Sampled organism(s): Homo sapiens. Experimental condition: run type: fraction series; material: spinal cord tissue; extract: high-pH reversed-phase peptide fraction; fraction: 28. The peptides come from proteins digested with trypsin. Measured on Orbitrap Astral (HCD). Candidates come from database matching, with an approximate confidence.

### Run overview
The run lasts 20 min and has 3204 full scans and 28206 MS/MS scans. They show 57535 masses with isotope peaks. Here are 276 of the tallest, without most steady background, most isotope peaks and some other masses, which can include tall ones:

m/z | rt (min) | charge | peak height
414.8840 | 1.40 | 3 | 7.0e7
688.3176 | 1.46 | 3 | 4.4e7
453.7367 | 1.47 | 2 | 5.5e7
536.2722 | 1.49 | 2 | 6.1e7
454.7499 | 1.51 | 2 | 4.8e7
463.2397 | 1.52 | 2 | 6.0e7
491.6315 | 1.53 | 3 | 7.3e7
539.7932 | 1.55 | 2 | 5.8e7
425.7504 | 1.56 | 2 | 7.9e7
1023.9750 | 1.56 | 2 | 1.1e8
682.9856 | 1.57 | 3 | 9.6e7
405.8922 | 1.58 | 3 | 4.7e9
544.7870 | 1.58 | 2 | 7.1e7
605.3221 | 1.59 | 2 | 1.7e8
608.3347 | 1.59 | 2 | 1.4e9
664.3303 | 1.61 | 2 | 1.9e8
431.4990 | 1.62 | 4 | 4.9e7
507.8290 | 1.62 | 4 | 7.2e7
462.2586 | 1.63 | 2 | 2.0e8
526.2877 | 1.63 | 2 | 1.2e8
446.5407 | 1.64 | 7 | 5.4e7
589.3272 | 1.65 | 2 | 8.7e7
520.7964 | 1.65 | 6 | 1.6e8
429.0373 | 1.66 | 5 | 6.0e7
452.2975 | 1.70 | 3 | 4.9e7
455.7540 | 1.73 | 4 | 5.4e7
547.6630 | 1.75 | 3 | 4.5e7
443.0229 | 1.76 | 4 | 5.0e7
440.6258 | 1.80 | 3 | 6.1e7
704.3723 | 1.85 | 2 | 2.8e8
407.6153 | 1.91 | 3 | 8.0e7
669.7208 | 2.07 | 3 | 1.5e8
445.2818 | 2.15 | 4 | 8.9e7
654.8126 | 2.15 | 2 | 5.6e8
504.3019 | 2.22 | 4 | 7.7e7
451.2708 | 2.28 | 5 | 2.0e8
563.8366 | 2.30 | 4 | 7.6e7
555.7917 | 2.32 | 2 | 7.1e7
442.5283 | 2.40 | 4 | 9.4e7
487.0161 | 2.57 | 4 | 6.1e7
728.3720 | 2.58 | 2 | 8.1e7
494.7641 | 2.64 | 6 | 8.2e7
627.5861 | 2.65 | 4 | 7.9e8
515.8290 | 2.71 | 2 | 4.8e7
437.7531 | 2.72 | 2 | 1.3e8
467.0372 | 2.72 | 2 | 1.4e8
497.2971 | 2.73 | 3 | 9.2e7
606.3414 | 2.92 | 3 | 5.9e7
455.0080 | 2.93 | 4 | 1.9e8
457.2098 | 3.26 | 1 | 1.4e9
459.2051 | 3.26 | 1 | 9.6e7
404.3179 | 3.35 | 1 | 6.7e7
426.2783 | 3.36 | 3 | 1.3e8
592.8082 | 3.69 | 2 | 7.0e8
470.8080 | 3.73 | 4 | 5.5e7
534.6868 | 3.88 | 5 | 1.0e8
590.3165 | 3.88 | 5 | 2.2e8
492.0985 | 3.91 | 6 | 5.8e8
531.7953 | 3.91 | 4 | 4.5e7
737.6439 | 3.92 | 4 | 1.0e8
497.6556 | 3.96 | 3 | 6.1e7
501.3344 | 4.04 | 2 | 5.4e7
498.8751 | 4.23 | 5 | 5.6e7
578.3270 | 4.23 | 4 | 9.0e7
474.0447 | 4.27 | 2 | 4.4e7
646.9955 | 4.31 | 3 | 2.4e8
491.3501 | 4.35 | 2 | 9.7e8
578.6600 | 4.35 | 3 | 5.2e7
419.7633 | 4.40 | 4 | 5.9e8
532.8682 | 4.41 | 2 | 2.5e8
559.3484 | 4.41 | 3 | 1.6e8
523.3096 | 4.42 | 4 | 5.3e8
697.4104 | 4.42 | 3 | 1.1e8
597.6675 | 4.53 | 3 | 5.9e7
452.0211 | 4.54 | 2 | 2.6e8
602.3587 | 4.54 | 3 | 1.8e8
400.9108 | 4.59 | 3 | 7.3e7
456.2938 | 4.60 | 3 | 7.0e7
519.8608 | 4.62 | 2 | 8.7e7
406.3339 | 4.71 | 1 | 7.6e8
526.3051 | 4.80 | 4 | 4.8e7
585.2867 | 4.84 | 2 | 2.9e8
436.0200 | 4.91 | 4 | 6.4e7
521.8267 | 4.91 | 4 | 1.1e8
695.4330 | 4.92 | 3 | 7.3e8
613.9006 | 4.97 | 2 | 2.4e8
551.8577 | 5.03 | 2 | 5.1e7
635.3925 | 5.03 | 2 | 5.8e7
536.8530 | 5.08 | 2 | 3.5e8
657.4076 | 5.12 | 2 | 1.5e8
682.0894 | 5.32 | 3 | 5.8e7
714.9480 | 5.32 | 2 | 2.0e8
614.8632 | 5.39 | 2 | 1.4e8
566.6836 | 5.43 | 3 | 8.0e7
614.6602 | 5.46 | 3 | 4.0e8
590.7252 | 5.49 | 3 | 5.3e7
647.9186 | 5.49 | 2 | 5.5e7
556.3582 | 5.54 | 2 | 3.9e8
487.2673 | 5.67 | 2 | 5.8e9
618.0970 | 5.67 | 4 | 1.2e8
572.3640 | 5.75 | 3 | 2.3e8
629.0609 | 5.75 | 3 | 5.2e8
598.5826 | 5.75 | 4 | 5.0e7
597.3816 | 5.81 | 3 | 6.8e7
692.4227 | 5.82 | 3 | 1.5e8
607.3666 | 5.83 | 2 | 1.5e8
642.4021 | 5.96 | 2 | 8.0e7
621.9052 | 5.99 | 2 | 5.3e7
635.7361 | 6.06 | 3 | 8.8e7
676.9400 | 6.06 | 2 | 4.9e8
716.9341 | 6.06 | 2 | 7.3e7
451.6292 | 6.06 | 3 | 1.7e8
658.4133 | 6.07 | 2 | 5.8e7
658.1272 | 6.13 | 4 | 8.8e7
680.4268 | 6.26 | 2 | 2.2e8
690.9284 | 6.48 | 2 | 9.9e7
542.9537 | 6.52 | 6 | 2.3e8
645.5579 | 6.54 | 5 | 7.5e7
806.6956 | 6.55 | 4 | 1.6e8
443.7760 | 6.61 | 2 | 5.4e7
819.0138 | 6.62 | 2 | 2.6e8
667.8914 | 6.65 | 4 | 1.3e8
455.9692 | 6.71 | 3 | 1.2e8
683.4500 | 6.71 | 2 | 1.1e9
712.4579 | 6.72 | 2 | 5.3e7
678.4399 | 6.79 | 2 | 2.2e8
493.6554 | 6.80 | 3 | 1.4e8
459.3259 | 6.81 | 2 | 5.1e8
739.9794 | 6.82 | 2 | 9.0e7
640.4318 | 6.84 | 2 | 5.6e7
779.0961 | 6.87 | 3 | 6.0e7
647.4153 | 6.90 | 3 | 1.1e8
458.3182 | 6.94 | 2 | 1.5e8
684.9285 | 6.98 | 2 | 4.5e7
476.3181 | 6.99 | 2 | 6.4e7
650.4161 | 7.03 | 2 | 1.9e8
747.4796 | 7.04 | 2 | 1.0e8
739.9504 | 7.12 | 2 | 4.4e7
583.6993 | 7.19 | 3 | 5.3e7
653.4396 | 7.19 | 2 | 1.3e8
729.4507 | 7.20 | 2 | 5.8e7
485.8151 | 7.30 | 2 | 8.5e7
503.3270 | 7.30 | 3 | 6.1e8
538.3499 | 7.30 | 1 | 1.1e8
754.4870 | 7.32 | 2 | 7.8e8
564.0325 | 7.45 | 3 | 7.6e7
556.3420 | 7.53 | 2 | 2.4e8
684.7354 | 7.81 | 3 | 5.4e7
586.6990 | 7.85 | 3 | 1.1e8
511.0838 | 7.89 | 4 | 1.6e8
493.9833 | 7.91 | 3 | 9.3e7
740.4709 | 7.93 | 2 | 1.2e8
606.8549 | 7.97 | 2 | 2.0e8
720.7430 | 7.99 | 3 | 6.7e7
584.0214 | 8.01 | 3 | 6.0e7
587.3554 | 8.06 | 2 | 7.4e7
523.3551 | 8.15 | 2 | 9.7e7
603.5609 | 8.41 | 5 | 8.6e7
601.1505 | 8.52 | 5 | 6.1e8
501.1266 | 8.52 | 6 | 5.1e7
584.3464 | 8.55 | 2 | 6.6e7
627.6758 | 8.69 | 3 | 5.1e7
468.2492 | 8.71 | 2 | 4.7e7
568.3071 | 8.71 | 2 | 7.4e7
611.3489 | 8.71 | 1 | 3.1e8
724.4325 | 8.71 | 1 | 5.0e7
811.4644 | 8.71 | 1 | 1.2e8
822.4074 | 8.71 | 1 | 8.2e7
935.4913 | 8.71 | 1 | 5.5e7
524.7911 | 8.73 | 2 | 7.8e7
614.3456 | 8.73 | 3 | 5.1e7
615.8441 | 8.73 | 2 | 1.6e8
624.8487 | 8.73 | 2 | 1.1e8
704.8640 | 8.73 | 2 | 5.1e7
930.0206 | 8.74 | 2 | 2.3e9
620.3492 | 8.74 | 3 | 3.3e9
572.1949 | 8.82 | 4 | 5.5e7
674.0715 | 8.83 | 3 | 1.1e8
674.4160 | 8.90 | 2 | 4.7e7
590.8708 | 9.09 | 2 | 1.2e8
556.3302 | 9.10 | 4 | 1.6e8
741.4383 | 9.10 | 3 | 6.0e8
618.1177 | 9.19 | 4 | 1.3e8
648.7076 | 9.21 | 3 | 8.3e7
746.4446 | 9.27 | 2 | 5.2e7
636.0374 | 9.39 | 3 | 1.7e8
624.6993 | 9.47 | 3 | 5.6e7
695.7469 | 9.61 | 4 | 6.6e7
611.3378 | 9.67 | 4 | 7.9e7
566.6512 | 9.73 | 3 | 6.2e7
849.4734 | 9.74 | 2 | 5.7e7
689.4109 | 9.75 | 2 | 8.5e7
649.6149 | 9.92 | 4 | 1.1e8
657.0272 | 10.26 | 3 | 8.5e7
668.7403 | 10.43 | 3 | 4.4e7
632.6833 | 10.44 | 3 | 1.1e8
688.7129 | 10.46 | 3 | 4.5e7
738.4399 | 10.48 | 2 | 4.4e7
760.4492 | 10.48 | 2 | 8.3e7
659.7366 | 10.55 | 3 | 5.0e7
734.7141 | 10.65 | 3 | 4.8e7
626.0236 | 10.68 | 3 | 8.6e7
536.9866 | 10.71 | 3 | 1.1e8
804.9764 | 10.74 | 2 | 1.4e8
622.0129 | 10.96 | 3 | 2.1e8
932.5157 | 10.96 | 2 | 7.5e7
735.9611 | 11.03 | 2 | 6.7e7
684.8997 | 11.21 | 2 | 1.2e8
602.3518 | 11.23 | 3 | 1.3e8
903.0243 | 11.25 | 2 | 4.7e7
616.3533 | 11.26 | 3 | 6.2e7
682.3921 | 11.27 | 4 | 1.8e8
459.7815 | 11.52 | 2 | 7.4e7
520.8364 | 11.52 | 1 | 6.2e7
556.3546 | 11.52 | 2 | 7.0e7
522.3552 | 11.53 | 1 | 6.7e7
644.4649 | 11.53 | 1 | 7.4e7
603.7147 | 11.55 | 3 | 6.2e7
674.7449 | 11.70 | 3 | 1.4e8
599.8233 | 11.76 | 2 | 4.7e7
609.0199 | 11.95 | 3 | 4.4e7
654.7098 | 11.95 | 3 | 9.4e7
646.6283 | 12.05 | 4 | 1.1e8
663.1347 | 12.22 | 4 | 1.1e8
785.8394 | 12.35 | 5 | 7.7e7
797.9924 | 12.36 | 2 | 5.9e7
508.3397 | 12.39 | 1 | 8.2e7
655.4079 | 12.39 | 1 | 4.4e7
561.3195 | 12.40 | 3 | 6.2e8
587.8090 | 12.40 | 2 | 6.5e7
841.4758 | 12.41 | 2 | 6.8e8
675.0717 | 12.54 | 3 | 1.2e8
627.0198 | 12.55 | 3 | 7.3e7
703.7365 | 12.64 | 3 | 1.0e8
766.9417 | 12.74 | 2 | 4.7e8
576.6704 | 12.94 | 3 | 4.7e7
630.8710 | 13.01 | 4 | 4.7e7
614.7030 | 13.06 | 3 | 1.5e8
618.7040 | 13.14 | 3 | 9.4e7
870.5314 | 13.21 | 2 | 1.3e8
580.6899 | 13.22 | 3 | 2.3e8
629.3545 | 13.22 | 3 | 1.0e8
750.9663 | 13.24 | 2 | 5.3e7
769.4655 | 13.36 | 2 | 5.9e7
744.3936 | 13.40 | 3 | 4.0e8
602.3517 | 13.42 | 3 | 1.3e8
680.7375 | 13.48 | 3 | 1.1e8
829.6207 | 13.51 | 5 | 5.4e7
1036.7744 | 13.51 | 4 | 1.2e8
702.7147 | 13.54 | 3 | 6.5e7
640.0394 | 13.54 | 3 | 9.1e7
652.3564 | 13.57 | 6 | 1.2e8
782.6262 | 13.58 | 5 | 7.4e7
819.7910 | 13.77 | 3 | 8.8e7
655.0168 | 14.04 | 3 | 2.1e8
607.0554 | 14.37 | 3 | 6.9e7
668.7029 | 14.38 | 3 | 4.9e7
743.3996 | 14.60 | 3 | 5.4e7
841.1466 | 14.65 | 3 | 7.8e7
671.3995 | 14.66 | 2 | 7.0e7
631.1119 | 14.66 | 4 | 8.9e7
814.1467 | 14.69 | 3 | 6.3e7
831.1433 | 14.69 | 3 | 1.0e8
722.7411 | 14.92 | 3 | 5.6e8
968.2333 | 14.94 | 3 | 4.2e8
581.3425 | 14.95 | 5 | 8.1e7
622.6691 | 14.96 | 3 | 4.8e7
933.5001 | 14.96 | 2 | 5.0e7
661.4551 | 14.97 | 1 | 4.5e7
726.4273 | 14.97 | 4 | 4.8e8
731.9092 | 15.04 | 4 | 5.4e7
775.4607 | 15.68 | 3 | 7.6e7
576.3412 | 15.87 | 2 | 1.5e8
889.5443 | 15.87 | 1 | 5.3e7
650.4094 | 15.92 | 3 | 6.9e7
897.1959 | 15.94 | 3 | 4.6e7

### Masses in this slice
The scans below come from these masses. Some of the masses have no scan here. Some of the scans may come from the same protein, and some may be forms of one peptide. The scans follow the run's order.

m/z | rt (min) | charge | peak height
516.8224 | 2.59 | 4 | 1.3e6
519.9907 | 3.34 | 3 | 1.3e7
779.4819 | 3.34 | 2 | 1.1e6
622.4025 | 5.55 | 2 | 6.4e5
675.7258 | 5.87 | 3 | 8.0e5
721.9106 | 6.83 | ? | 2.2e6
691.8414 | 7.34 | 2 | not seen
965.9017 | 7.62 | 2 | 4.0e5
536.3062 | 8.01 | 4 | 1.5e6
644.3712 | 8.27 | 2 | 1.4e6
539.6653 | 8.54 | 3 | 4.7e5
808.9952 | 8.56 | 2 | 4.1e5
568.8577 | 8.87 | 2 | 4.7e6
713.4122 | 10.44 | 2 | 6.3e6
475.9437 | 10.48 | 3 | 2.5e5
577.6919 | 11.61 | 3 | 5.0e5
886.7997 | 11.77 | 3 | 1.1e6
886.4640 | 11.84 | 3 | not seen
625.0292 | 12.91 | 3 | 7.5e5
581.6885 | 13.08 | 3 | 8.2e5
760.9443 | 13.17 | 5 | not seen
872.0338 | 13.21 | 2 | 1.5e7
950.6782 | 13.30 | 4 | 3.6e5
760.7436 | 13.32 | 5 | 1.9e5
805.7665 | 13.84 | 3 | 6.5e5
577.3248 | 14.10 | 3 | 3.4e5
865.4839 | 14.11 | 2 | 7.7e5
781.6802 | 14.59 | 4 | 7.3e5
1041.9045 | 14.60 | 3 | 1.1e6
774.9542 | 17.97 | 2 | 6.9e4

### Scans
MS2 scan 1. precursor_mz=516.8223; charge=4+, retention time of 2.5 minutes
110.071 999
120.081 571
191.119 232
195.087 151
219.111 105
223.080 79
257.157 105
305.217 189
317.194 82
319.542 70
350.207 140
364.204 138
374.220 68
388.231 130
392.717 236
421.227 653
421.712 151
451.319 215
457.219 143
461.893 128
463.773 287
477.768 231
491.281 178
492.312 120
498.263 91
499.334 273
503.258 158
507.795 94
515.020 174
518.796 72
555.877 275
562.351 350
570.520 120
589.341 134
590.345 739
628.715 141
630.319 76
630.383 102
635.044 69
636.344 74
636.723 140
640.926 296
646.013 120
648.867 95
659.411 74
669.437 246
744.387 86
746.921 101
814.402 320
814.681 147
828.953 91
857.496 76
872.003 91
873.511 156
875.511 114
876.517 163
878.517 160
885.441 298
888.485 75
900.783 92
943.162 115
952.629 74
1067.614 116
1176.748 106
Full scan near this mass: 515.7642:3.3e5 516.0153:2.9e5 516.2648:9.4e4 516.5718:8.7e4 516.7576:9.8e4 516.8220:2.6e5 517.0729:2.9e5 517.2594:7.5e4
Top hit: (tmtpro)-EGVHGGLINK(tmtpro)K(tmtpro), probability 0.99
Source protein: Profilin-1 (PFN1, P07737)
Annotation:
y1 451.32
y3(2+) 499.33
y4(2+) 555.88
y6(2+) 640.93
y7(2+) 669.44
y8(3+) 492.31
b2 491.28
b3 590.35
b4(2+) 364.20
b5(2+) 392.72
b6(2+) 421.23
b7(2+) 477.77
b8 1067.61
a3 562.35
int HG 195.09
immonium H 110.07

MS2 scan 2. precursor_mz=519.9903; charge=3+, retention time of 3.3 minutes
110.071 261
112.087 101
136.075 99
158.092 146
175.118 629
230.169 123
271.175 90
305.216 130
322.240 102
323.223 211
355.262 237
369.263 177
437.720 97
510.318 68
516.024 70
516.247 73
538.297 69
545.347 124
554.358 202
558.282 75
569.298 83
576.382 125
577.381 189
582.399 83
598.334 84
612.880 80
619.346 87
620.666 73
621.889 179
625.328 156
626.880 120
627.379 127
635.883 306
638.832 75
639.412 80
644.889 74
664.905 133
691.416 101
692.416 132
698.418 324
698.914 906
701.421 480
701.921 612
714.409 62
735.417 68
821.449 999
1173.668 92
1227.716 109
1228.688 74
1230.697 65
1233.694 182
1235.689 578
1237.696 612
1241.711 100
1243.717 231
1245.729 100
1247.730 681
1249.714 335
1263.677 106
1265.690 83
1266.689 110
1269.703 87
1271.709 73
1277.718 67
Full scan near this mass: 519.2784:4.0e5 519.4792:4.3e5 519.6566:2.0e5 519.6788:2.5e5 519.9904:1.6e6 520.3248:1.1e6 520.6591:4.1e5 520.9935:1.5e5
Top hit: (tmtpro)-K(tmtpro)PVSSYLR, probability 0.99
Source protein: Transcription factor A, mitochondrial (TFAM, Q00059)
Annotation:
y1 175.12
y4 538.30
y5 625.33
y7 821.45
b1(2+) 369.26
b5(2+) 554.36
b6(2+) 635.88
y1-NH3 158.09
y2-NH3 271.18
b5-H2O(2+) 545.35
b6-H2O(2+) 626.88
immonium R-NH3 112.09
immonium Y 136.08
tag ion 305.22
b6-H2O(2+) M+1 627.38

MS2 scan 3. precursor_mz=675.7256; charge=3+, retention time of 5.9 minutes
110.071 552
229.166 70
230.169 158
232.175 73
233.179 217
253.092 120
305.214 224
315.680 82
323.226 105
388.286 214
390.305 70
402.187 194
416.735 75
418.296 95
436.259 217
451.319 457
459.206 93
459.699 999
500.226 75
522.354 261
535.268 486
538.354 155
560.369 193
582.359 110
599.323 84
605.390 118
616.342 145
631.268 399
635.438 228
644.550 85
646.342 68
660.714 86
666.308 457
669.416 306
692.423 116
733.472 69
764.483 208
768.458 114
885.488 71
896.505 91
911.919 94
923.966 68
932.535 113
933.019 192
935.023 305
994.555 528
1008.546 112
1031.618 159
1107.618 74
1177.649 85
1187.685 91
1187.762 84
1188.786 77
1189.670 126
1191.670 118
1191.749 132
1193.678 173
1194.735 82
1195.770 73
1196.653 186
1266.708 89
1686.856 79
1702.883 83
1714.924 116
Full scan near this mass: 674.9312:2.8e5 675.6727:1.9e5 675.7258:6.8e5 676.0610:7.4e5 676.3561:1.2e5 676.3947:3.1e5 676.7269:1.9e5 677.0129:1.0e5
Top hit: (tmtpro)-MYK(tmtpro)PEVSMK(tmtpro), probability 0.90
Source protein: Protein diaphanous homolog 2 (DIAPH2, O60879)
Annotation:
y1 451.32
y2 582.36
y4 768.46
y6 994.56
b2 599.32
b3 1031.62
tag ion 305.21
Likely interfering peptide: (tmtpro)-DDMHDVEDELAK(tmtpro) (3+), giving y2 522.35, b2 535.27, y3 635.44, b3 666.31, y4 764.48, y6 1008.55, y7 1107.62

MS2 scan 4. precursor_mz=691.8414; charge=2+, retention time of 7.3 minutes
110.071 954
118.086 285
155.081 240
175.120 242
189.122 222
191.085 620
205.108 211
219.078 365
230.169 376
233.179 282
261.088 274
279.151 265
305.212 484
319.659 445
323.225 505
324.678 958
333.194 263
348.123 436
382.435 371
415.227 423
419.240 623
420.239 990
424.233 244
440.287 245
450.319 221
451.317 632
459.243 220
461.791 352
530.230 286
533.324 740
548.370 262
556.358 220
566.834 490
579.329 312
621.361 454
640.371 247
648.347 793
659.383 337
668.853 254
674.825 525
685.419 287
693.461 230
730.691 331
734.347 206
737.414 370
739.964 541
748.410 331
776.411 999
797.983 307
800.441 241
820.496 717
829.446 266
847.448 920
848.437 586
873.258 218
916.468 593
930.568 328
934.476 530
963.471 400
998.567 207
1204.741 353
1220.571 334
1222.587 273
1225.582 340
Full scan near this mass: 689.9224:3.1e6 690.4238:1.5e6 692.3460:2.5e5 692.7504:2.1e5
Top hit: (tmtpro)-DLDQASMEAV, probability 0.99
Source protein: Neurofibromin (NF1, P21359)
Annotation:
y1 118.09
y2 189.12
b1 420.24
b2 533.32
b3 648.35
b4 776.41
b5 847.45
b6 934.48
b5-H2O 829.45
b6-H2O 916.47
a4 748.41
int SME 348.12
tag ion 305.21

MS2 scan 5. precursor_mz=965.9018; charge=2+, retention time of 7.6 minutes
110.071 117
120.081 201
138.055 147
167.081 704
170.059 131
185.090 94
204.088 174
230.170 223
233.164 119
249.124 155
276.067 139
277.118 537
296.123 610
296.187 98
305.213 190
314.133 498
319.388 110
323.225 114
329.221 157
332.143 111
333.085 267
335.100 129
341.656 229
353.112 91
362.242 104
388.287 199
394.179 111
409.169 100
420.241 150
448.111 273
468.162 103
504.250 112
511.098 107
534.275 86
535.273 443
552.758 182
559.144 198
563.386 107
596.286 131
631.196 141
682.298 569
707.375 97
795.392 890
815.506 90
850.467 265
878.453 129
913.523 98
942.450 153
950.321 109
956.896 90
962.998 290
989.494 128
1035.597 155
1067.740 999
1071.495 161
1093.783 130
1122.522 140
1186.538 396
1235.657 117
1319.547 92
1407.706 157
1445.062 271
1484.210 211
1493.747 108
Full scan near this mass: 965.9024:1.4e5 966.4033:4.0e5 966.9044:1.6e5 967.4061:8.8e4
Top hit: no confident match

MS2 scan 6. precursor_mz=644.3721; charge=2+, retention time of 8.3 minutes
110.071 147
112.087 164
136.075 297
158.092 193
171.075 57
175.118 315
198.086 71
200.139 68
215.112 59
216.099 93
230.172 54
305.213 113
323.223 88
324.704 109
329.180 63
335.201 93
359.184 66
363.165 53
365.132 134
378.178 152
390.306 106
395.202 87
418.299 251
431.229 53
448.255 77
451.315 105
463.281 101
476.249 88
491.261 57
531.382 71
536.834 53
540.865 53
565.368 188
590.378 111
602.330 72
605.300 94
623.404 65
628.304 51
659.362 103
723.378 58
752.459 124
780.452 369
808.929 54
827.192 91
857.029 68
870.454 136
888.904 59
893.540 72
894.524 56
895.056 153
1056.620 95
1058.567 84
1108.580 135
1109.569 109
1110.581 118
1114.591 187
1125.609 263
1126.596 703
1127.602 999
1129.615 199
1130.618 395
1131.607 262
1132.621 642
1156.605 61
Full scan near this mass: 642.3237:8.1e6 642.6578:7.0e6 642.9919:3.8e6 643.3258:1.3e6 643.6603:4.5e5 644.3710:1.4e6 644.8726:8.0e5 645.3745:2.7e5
Top hit: (tmtpro)-IFTNLYGR, probability 0.99
Source protein: NADH dehydrogenase [ubiquinone] flavoprotein 1, mitochondrial (NDUFV1, P49821)
Annotation:
y1 175.12
y3 395.20
y6 723.38
y7 870.45
b1 418.30
b2 565.37
b4 780.45
b5 893.54
b6 1056.62
y1-NH3 158.09
y2-NH3 215.11
y3-NH3 378.18
y4-NH3 491.26
y5-NH3 605.30
a1 390.31
a4 752.46
int TNL 329.18
int FTN 363.17
int FTNL 476.25
immonium R-NH3 112.09
immonium Y 136.08
tag ion 305.21

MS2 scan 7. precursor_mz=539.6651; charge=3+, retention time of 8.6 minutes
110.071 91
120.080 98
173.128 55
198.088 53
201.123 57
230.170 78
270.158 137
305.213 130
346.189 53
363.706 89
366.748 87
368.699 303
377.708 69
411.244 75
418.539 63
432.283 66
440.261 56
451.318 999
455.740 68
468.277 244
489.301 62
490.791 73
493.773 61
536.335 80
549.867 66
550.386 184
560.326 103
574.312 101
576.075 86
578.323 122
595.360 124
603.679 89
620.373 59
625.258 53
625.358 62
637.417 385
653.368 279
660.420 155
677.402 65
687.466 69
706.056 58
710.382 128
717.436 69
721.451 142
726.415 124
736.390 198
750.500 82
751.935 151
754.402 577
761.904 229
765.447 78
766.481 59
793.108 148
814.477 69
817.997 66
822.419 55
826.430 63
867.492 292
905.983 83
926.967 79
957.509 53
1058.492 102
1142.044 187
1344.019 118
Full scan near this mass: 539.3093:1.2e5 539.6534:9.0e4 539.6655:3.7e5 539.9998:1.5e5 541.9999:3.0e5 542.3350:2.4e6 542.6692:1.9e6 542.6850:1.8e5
Top hit: (tmtpro)-YANTLLSVK(tmtpro), probability 0.99
Source protein: Ras GTPase-activating-like protein IQGAP2 (IQGAP2, Q13576)
Annotation:
y1 451.32
y2 550.39
y3 637.42
y4 750.50
b1 468.28
b4 754.40
b5 867.49
y4-H2O(2+) 366.75
b4-H2O 736.39
a3 625.36
int LS-CO 173.13
int LS 201.12
tag ion 305.21

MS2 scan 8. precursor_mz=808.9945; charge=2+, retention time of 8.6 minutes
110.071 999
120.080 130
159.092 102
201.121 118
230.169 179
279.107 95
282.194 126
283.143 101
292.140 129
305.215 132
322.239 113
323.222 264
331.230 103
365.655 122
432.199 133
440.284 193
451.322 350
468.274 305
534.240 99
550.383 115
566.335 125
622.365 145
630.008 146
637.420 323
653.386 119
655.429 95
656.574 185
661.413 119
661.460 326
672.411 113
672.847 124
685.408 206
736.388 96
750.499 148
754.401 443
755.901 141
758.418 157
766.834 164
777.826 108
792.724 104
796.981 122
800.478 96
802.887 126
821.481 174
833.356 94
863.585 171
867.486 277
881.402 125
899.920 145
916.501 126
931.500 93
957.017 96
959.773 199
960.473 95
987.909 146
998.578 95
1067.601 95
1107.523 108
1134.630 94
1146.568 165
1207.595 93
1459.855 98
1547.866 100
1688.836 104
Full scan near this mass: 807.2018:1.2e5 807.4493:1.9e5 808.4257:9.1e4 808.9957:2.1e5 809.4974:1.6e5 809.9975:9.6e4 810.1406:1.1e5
The same neutral mass as scan 7, in a different charge state and at about the same time. Recurring here: that scan's b1, b4, b5, y1, y2, y3 and y4.
Top hit: (tmtpro)-YANTLLSVK(tmtpro), probability 0.99
Source protein: Ras GTPase-activating-like protein IQGAP2 (IQGAP2, Q13576)
Annotation:
y1 451.32
y2 550.38
y3 637.42
y4 750.50
y5 863.59
b1 468.27
b4 754.40
b5 867.49
b7 1067.60
b4-H2O 736.39
a1 440.28
p-NH3(2+) 800.48
tag ion 305.22

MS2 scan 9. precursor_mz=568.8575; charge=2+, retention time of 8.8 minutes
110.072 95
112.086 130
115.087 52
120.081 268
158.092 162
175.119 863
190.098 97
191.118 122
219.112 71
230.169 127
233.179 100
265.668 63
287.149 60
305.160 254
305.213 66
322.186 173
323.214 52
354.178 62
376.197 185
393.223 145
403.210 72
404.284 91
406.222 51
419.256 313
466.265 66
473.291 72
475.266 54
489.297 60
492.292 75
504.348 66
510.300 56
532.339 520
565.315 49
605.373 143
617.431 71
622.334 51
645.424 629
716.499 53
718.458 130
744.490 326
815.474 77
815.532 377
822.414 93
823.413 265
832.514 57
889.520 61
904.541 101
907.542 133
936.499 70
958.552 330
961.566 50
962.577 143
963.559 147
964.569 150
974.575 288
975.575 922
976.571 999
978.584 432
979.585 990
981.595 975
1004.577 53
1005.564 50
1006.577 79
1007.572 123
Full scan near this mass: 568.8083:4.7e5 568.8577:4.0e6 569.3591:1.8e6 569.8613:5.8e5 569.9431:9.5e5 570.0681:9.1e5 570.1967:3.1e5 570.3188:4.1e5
Top hit: (tmtpro)-NLLVAFR, probability 0.99
Source protein: MMS19 nucleotide excision repair protein homolog (MMS19, Q96T76)
Annotation:
y1 175.12
y2 322.19
y3 393.22
y4 492.29
y5 605.37
y6 718.46
b1 419.26
b2 532.34
b3 645.42
b4 744.49
b5 815.53
y1-NH3 158.09
y2-NH3 305.16
y3-NH3 376.20
y4-NH3 475.27
a2 504.35
a3 617.43
a4 716.50
immonium R-NH3 112.09
immonium F 120.08
tag ion 305.21

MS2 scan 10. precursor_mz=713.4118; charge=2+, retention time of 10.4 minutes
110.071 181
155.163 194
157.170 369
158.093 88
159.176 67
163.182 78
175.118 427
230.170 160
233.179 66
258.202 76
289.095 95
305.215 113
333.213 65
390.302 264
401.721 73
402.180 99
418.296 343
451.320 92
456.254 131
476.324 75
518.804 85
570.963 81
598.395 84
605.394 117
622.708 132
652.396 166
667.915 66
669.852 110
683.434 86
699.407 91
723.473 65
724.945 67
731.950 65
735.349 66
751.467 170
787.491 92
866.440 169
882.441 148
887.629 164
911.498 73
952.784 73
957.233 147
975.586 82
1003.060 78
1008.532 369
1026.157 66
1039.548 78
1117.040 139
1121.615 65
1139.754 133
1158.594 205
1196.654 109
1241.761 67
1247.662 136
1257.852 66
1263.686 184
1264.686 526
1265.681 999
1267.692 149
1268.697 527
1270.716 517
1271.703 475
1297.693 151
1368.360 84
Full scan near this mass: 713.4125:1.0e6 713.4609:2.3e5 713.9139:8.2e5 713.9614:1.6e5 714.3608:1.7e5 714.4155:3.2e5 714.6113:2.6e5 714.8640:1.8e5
Top hit: (tmtpro)-ISFVC(cam)QIVR, probability 0.99
Source protein: Dedicator of cytokinesis protein 1 (DOCK1, Q14185)
Annotation:
y1 175.12
y8 1008.53
b1 418.30
b3 652.40
b4 751.47
b5 911.50
b6 1039.55
y1-NH3 158.09
a1 390.30
a4 723.47
tag ion 305.22

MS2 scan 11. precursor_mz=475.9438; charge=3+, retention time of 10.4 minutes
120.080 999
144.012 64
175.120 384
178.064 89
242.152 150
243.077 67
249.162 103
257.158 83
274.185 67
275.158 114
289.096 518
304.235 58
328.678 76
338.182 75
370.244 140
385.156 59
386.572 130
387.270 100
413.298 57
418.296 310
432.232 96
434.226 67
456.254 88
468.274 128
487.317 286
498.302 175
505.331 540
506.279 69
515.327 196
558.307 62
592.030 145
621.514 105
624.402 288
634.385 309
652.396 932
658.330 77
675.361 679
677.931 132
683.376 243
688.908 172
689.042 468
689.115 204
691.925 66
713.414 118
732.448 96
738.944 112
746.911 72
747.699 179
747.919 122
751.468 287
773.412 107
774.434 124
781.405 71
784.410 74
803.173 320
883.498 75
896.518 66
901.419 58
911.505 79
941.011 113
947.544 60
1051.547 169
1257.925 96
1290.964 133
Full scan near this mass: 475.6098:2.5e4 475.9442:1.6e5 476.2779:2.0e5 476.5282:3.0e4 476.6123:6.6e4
The same neutral mass as scan 10, at another charge and at about the same time. Shared peaks include that scan's b1, b3, b4, b5 and y1.
Top hit: (tmtpro)-ISFVC(cam)QIVR, probability 0.99
Source protein: Dedicator of cytokinesis protein 1 (DOCK1, Q14185)
Annotation:
y1 175.12
y2 274.19
y3 387.27
y4 515.33
y5 675.36
y5(2+) 338.18
y6 774.43
b1 418.30
b2 505.33
b3 652.40
b4 751.47
b5 911.51
y2-NH3 257.16
y3-NH3 370.24
y4-NH3 498.30
y5-NH3 658.33
b2-H2O 487.32
b3-H2O 634.39
a3 624.40
a5 883.50
p(2+) 713.41
int QI 242.15
int C(cam)Q 289.10
immonium F 120.08

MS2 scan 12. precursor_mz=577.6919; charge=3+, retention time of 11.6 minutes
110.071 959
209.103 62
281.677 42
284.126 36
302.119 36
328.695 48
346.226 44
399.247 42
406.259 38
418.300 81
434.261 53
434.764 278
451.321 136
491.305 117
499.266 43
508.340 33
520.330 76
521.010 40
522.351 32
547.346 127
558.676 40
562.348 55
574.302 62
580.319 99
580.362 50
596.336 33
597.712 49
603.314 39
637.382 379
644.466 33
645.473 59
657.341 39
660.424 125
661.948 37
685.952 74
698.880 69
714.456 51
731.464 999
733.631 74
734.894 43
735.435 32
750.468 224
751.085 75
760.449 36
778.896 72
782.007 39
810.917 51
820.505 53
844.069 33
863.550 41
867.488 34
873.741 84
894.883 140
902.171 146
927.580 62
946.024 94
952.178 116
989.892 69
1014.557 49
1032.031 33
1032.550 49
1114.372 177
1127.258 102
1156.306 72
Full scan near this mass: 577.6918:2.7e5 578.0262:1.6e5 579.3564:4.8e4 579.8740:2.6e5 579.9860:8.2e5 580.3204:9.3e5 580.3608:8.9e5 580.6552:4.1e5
Top hit: (tmtpro)-ELLAHLLGEK(tmtpro), probability 0.99
Source protein: Glutathione S-transferase kappa 1 (GSTK1, Q9Y2Q3)
Annotation:
y1 451.32
y2 580.36
y3 637.38
y4 750.47
y5 863.55
b1 434.26
b2 547.35
b3 660.42
b4 731.46
b5(2+) 434.76
b6(2+) 491.31
y2-H2O 562.35
y2-H2O(2+) 281.68
a1 406.26
int AH 209.10
immonium H 110.07

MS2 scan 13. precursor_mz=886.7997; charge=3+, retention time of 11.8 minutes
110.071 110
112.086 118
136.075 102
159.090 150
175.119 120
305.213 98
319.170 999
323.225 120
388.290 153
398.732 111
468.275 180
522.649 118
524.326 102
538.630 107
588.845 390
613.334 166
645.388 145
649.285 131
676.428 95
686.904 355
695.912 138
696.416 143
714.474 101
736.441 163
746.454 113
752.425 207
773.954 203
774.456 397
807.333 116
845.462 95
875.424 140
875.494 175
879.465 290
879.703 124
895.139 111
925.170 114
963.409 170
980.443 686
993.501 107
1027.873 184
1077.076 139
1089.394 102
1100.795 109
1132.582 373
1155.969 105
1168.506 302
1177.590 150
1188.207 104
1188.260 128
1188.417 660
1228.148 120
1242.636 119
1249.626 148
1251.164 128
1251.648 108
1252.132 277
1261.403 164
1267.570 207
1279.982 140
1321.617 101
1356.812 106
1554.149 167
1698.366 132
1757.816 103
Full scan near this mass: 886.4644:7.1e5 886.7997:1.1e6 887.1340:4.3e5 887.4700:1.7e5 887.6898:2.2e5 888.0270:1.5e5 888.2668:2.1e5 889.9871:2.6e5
Top hit: (tmtpro)-YK(tmtpro)FEITVGMPFSSGADGSR picked at isotope +1, probability 0.99
Source protein: Wolframin (WFS1, O76024)
Annotation:
y1 175.12
y3 319.17
y7 649.29
y10 980.44
y12 1168.51
y13 1267.57
y17 1757.82
b1 468.28
b3(2+) 524.33
b4(2+) 588.85
b5(2+) 645.39
b6(2+) 695.91
b8(2+) 773.95
b14(2+) 1077.08
y10-NH3 963.41
b6-H2O(2+) 686.90
b7-H2O(2+) 736.44
immonium R-NH3 112.09
immonium Y 136.08
tag ion 305.21
b6(2+) M+1 696.42
b8(2+) M+1 774.46

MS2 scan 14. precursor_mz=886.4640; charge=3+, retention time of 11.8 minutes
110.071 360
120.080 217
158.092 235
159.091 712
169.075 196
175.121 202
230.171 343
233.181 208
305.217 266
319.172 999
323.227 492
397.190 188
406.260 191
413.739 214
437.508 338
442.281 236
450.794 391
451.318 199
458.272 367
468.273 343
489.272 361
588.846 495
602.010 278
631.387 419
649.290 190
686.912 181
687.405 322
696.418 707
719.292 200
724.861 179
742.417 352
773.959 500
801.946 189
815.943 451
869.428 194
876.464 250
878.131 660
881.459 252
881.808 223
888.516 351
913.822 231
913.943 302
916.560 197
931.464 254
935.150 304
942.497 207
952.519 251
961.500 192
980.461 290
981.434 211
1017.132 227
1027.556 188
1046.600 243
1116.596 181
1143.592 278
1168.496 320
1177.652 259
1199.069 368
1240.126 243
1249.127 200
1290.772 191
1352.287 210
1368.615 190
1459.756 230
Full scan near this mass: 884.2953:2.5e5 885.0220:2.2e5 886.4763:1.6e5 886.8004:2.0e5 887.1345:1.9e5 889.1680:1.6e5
Top hit: (tmtpro)-YK(tmtpro)FEITVGMPFSSGADGSR, probability 0.99
Source protein: Wolframin (WFS1, O76024)
Annotation:
y1 175.12
y3 319.17
y7 649.29
y10 980.46
y12 1168.50
y14 1368.62
b1 468.27
b2(2+) 450.79
b4(2+) 588.85
b8(2+) 773.96
y1-NH3 158.09
y8-NH3 719.29
b2-NH3(2+) 442.28
b6-H2O(2+) 686.91
b6-NH3(2+) 687.41
b11-H2O(2+) 952.52
immonium F 120.08

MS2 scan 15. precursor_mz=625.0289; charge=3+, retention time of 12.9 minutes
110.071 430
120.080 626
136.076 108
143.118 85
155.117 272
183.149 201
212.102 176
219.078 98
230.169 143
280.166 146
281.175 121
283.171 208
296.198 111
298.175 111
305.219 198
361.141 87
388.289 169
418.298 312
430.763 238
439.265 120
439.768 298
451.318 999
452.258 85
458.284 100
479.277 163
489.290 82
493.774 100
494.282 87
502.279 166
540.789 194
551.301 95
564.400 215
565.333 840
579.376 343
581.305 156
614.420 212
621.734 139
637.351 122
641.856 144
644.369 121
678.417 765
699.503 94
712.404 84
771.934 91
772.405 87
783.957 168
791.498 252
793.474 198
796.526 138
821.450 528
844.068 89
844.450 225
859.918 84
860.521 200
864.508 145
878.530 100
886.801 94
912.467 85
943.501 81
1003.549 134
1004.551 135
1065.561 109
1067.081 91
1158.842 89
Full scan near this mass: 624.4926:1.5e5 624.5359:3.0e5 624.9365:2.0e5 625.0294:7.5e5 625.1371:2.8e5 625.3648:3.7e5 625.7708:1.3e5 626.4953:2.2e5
Top hit: (tmtpro)-LM(ox)LISMANDLK(tmtpro), probability 0.99
Source protein: Dehydrogenase/reductase SDR family member 7 (DHRS7, Q9Y394)
Annotation:
y1 451.32
y2 564.40
y4 793.47
y5 864.51
b1 418.30
b2 565.33
b3 678.42
b4 791.50
b5 878.53
y7-NH3 1065.56
b3-CH4SO 614.42
b5-H2O 860.52

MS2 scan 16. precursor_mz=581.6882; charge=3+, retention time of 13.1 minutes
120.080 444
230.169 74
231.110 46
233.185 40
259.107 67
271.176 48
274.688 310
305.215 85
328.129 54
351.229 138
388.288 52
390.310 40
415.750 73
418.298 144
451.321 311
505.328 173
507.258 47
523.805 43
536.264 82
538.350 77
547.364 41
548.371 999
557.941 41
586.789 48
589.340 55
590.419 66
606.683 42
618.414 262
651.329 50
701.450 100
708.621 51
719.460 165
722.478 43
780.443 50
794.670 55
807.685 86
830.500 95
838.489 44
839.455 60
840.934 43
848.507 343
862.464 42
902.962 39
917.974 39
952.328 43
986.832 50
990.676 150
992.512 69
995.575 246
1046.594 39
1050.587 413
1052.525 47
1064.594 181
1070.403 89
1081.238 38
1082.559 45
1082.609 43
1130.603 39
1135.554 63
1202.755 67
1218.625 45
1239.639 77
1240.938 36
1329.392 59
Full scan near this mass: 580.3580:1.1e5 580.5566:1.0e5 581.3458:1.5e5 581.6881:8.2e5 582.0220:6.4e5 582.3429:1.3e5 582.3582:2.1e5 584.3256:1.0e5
Top hit: (tmtpro)-LSLTEFSLPK(tmtpro), probability 0.99
Source protein: Neurofibromin (NF1, P21359)
Annotation:
y1 451.32
y2 548.37
y2(2+) 274.69
b1 418.30
b2 505.33
b3 618.41
b4 719.46
b5 848.51
b6 995.58
b7 1082.61
b4-H2O 701.45
b5-H2O 830.50
b7-H2O 1064.59
a1 390.31
a3 590.42
immonium F 120.08
tag ion 305.22

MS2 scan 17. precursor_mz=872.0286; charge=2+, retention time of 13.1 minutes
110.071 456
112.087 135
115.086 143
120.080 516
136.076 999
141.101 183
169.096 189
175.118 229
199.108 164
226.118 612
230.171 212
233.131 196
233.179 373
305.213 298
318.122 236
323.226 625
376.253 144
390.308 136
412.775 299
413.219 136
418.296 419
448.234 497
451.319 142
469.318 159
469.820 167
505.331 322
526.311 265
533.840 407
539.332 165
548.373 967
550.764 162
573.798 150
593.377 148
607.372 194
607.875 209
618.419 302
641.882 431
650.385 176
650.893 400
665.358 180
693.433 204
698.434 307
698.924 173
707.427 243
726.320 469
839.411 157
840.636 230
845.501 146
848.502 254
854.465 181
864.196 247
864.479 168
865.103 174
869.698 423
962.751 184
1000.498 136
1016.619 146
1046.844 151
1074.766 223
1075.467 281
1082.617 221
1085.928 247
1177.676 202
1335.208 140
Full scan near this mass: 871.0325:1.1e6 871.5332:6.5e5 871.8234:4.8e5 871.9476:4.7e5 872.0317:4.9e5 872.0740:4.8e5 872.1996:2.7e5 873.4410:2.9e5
The same neutral mass as scan 16, at another charge and at about the same time. The peaks in common include that scan's b1, b2, b3, b5, b7, y1 and y2.
Top hit: (tmtpro)-LSLTEFSLPK(tmtpro), probability 0.99
Source protein: Neurofibromin (NF1, P21359)
Annotation:
y1 451.32
y2 548.37
b1 418.30
b2 505.33
b3 618.42
b5 848.50
b7 1082.62
b8-H2O 1177.68
a1 390.31
immonium F 120.08
tag ion 305.21

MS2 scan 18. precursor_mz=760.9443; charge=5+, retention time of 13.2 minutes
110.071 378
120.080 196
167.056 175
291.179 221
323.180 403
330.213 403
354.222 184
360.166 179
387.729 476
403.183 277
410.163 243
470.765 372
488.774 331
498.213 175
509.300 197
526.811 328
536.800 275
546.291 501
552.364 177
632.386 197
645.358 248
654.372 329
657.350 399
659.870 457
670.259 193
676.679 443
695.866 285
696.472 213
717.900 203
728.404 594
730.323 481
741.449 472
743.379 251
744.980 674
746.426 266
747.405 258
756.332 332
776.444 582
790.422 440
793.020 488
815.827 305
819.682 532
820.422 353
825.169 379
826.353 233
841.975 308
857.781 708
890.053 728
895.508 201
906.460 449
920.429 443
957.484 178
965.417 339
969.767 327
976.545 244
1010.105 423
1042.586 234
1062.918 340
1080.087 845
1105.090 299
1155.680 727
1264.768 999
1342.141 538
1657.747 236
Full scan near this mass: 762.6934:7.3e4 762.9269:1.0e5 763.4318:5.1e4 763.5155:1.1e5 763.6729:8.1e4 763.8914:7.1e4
Top hit: (tmtpro)-DSDDEEEVVHVDRDHFMDEFFEQVEEIR picked at isotope +1, probability 0.50 / none of these, probability 0.50
Source protein: Syntaxin-1B (STX1B, P61266), if the peptide is right
Annotation:
y4 546.29
y5 645.36
y5(2+) 323.18
b10(2+) 730.32
immonium H 110.07
immonium F 120.08

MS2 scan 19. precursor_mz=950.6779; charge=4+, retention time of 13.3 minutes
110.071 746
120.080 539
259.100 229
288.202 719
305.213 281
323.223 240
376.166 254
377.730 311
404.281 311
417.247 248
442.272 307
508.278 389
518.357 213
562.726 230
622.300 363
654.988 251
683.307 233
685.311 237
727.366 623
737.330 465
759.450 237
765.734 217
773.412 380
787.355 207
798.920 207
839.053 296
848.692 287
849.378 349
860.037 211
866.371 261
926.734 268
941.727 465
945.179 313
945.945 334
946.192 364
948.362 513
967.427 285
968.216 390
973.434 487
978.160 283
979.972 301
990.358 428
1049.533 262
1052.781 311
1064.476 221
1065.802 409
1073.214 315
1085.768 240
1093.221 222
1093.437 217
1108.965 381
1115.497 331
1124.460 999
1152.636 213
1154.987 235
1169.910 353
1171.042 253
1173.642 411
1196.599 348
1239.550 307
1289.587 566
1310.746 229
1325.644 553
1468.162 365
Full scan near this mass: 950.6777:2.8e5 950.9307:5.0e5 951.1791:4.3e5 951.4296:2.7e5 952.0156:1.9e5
Top hit: (tmtpro)-DSDDEEEVVHVDRDHFMDEFFEQVEEIR, probability 0.90
Source protein: Syntaxin-1B (STX1B, P61266)
Annotation:
y2 288.20
y3 417.25
y6 773.41
y8 1049.53
y9 1196.60
y10 1325.64
y18(2+) 1171.04
y19(2+) 1239.55
b3 622.30
b4 737.33
b5 866.37
b7 1124.46
b17(3+) 787.36
p-H2O(4+) 946.19
immonium H 110.07
immonium F 120.08
tag ion 305.21

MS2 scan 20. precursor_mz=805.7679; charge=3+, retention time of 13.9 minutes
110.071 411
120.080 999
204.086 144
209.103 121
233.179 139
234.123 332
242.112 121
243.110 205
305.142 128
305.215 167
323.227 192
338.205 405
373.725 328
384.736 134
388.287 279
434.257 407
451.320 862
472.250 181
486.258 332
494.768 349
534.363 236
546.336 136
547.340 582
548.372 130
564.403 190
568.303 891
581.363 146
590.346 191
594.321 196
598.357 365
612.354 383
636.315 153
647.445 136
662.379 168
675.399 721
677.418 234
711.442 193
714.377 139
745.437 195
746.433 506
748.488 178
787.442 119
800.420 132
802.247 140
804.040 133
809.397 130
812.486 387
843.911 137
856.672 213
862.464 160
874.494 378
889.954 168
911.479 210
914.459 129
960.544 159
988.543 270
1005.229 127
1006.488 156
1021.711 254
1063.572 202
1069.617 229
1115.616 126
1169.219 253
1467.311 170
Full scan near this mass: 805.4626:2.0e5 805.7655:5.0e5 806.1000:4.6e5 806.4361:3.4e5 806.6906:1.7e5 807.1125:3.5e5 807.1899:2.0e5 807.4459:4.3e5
Top hit: (tmtpro)-EIQAQNFFSSFTLM(ox)K(tmtpro), probability 0.99
Source protein: N-acetyl-D-glucosamine kinase (NAGK, Q9UJ70)
Annotation:
y1 451.32
y2 598.36
y3 711.44
y4 812.49
y9(2+) 714.38
b1 434.26
b2 547.34
b3 675.40
b4 746.43
b5 874.49
b6 988.54
y3-CH4SO 647.45
y4-CH4SO 748.49
y7-CH4SO 1069.62
y7-H2O 1115.62
a6 960.54
immonium F 120.08
tag ion 305.22

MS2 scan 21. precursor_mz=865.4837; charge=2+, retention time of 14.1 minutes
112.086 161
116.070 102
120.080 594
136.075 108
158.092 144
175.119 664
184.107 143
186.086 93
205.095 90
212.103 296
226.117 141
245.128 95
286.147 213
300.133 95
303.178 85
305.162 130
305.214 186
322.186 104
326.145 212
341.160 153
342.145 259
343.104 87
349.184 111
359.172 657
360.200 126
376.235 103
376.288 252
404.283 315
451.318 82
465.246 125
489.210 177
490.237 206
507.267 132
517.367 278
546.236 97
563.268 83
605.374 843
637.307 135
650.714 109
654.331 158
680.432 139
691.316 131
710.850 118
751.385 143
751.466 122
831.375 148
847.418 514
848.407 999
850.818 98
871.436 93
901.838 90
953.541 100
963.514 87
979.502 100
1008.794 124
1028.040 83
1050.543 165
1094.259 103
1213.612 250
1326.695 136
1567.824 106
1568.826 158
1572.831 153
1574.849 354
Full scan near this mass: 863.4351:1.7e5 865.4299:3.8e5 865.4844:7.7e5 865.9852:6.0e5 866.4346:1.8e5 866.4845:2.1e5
Top hit: (tmtpro)-VIYAMAGDGLLFR, probability 0.99
Source protein: Solute carrier family 7 member 14 (SLC7A14, Q8TBB6)
Annotation:
y1 175.12
y2 322.19
y5 605.37
y9 979.50
y10 1050.54
y11 1213.61
y12 1326.70
b1 404.28
b2 517.37
b3 680.43
b4 751.47
b6 953.54
y1-NH3 158.09
y2-NH3 305.16
a1 376.29
immonium R-NH3 112.09
immonium F 120.08
immonium Y 136.08
tag ion 305.21

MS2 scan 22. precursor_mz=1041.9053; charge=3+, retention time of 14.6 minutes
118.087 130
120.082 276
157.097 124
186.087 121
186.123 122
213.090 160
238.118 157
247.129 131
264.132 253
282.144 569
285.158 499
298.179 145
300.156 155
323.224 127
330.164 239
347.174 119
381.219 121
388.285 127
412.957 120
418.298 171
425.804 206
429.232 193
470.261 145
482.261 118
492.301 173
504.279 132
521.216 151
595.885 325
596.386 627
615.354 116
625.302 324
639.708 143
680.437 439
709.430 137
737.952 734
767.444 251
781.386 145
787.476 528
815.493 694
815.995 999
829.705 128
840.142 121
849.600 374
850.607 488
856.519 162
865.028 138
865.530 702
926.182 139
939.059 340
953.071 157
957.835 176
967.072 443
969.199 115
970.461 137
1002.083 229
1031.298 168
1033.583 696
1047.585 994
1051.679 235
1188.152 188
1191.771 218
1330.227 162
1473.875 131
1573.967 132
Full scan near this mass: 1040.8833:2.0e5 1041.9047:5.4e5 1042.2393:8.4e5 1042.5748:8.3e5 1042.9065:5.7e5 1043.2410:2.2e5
Top hit: (tmtpro)-LK(tmtpro)PPFPADVGVFGC(cam)PTTVANVETV, probability 0.90
Source protein: NADH dehydrogenase [ubiquinone] flavoprotein 1, mitochondrial (NDUFV1, P49821)
Annotation:
y1 118.09
b1 418.30
b2 850.61
b2(2+) 425.80
b5 1191.77
b5(2+) 596.39
b7(2+) 680.44
b8(2+) 737.95
b9 1573.97
b9(2+) 787.48
b10(2+) 816.00
b11(2+) 865.53
b12(2+) 939.06
b14(2+) 1047.59
y3-H2O 330.16
y4-H2O 429.23
b11-H2O(2+) 856.52
b17-H2O(2+) 1188.15
b20-H2O(2+) 1330.23
int VG 157.10
int AN 186.09
int PTT-H2O 282.14
int VAN 285.16
int PTT 300.16
int PTTVA 470.26
int PPFPAD 625.30
immonium F 120.08

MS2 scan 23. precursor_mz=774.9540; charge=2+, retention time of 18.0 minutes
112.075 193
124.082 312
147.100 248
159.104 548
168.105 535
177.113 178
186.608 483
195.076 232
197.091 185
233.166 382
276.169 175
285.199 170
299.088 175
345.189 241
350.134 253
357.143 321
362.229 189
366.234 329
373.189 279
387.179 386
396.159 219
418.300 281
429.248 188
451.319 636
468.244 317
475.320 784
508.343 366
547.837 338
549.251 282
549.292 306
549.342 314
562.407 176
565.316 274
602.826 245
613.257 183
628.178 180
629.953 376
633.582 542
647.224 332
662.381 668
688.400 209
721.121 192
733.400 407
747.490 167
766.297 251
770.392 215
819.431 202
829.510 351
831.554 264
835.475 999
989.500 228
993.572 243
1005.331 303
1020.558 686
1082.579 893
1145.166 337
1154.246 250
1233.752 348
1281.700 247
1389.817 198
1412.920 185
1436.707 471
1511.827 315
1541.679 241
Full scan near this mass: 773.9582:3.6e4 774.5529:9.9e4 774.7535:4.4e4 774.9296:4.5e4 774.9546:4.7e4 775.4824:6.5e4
Top hit: unknown

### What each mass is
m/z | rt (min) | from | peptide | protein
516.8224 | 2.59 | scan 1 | (tmtpro)-EGVHGGLINK(tmtpro)K(tmtpro) | PFN1
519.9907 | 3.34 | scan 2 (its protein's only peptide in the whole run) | (tmtpro)-K(tmtpro)PVSSYLR | TFAM (rests on one peptide)
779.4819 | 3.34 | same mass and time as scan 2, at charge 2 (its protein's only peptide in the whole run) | (tmtpro)-K(tmtpro)PVSSYLR | TFAM (rests on one peptide)
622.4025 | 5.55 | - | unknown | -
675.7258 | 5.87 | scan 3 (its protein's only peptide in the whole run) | (tmtpro)-MYK(tmtpro)PEVSMK(tmtpro) | DIAPH2 (rests on one peptide)
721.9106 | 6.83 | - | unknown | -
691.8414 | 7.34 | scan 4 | (tmtpro)-DLDQASMEAV | NF1
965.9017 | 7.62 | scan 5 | unknown | -
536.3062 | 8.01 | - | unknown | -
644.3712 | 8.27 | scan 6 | (tmtpro)-IFTNLYGR | NDUFV1
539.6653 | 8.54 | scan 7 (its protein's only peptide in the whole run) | (tmtpro)-YANTLLSVK(tmtpro) | IQGAP2 (rests on one peptide)
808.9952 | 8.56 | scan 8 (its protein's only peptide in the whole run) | (tmtpro)-YANTLLSVK(tmtpro) | IQGAP2 (rests on one peptide)
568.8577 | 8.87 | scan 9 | (tmtpro)-NLLVAFR | MMS19
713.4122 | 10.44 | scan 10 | (tmtpro)-ISFVC(cam)QIVR | DOCK1
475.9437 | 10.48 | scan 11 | (tmtpro)-ISFVC(cam)QIVR | DOCK1
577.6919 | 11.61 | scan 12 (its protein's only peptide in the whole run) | (tmtpro)-ELLAHLLGEK(tmtpro) | GSTK1 (rests on one peptide)
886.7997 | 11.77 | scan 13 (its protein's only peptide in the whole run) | (tmtpro)-YK(tmtpro)FEITVGMPFSSGADGSR picked at isotope +1 | WFS1 (rests on one peptide)
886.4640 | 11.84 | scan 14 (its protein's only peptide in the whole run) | (tmtpro)-YK(tmtpro)FEITVGMPFSSGADGSR | WFS1 (rests on one peptide)
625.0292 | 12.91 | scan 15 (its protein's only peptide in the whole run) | (tmtpro)-LM(ox)LISMANDLK(tmtpro) | DHRS7 (rests on one peptide)
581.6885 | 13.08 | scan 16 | (tmtpro)-LSLTEFSLPK(tmtpro) | NF1
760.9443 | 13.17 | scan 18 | (tmtpro)-DSDDEEEVVHVDRDHFMDEFFEQVEEIR picked at isotope +1 (uncertain) | STX1B, if the peptide is right
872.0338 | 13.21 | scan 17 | (tmtpro)-LSLTEFSLPK(tmtpro) | NF1
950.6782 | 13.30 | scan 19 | (tmtpro)-DSDDEEEVVHVDRDHFMDEFFEQVEEIR | STX1B
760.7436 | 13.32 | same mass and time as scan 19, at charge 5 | (tmtpro)-DSDDEEEVVHVDRDHFMDEFFEQVEEIR | STX1B
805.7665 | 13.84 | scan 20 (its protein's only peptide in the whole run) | (tmtpro)-EIQAQNFFSSFTLM(ox)K(tmtpro) | NAGK (rests on one peptide)
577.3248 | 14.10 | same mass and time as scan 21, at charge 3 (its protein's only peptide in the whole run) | (tmtpro)-VIYAMAGDGLLFR | SLC7A14 (rests on one peptide)
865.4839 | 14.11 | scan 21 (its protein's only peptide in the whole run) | (tmtpro)-VIYAMAGDGLLFR | SLC7A14 (rests on one peptide)
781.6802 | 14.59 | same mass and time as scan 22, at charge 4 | (tmtpro)-LK(tmtpro)PPFPADVGVFGC(cam)PTTVANVETV | NDUFV1
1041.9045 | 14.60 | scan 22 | (tmtpro)-LK(tmtpro)PPFPADVGVFGC(cam)PTTVANVETV | NDUFV1
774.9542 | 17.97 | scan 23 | unknown | -

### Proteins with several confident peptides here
- Scans 4, 16 and 17: 2 peptides of Neurofibromin (NF1, P21359). These scans cover residues 1067-1076 and 2151-2160 of its 2839 residues.
- Scans 6 and 22: 2 peptides of NADH dehydrogenase [ubiquinone] flavoprotein 1, mitochondrial (NDUFV1, P49821). These scans cover residues 41-48 and 225-248 of its 464 residues.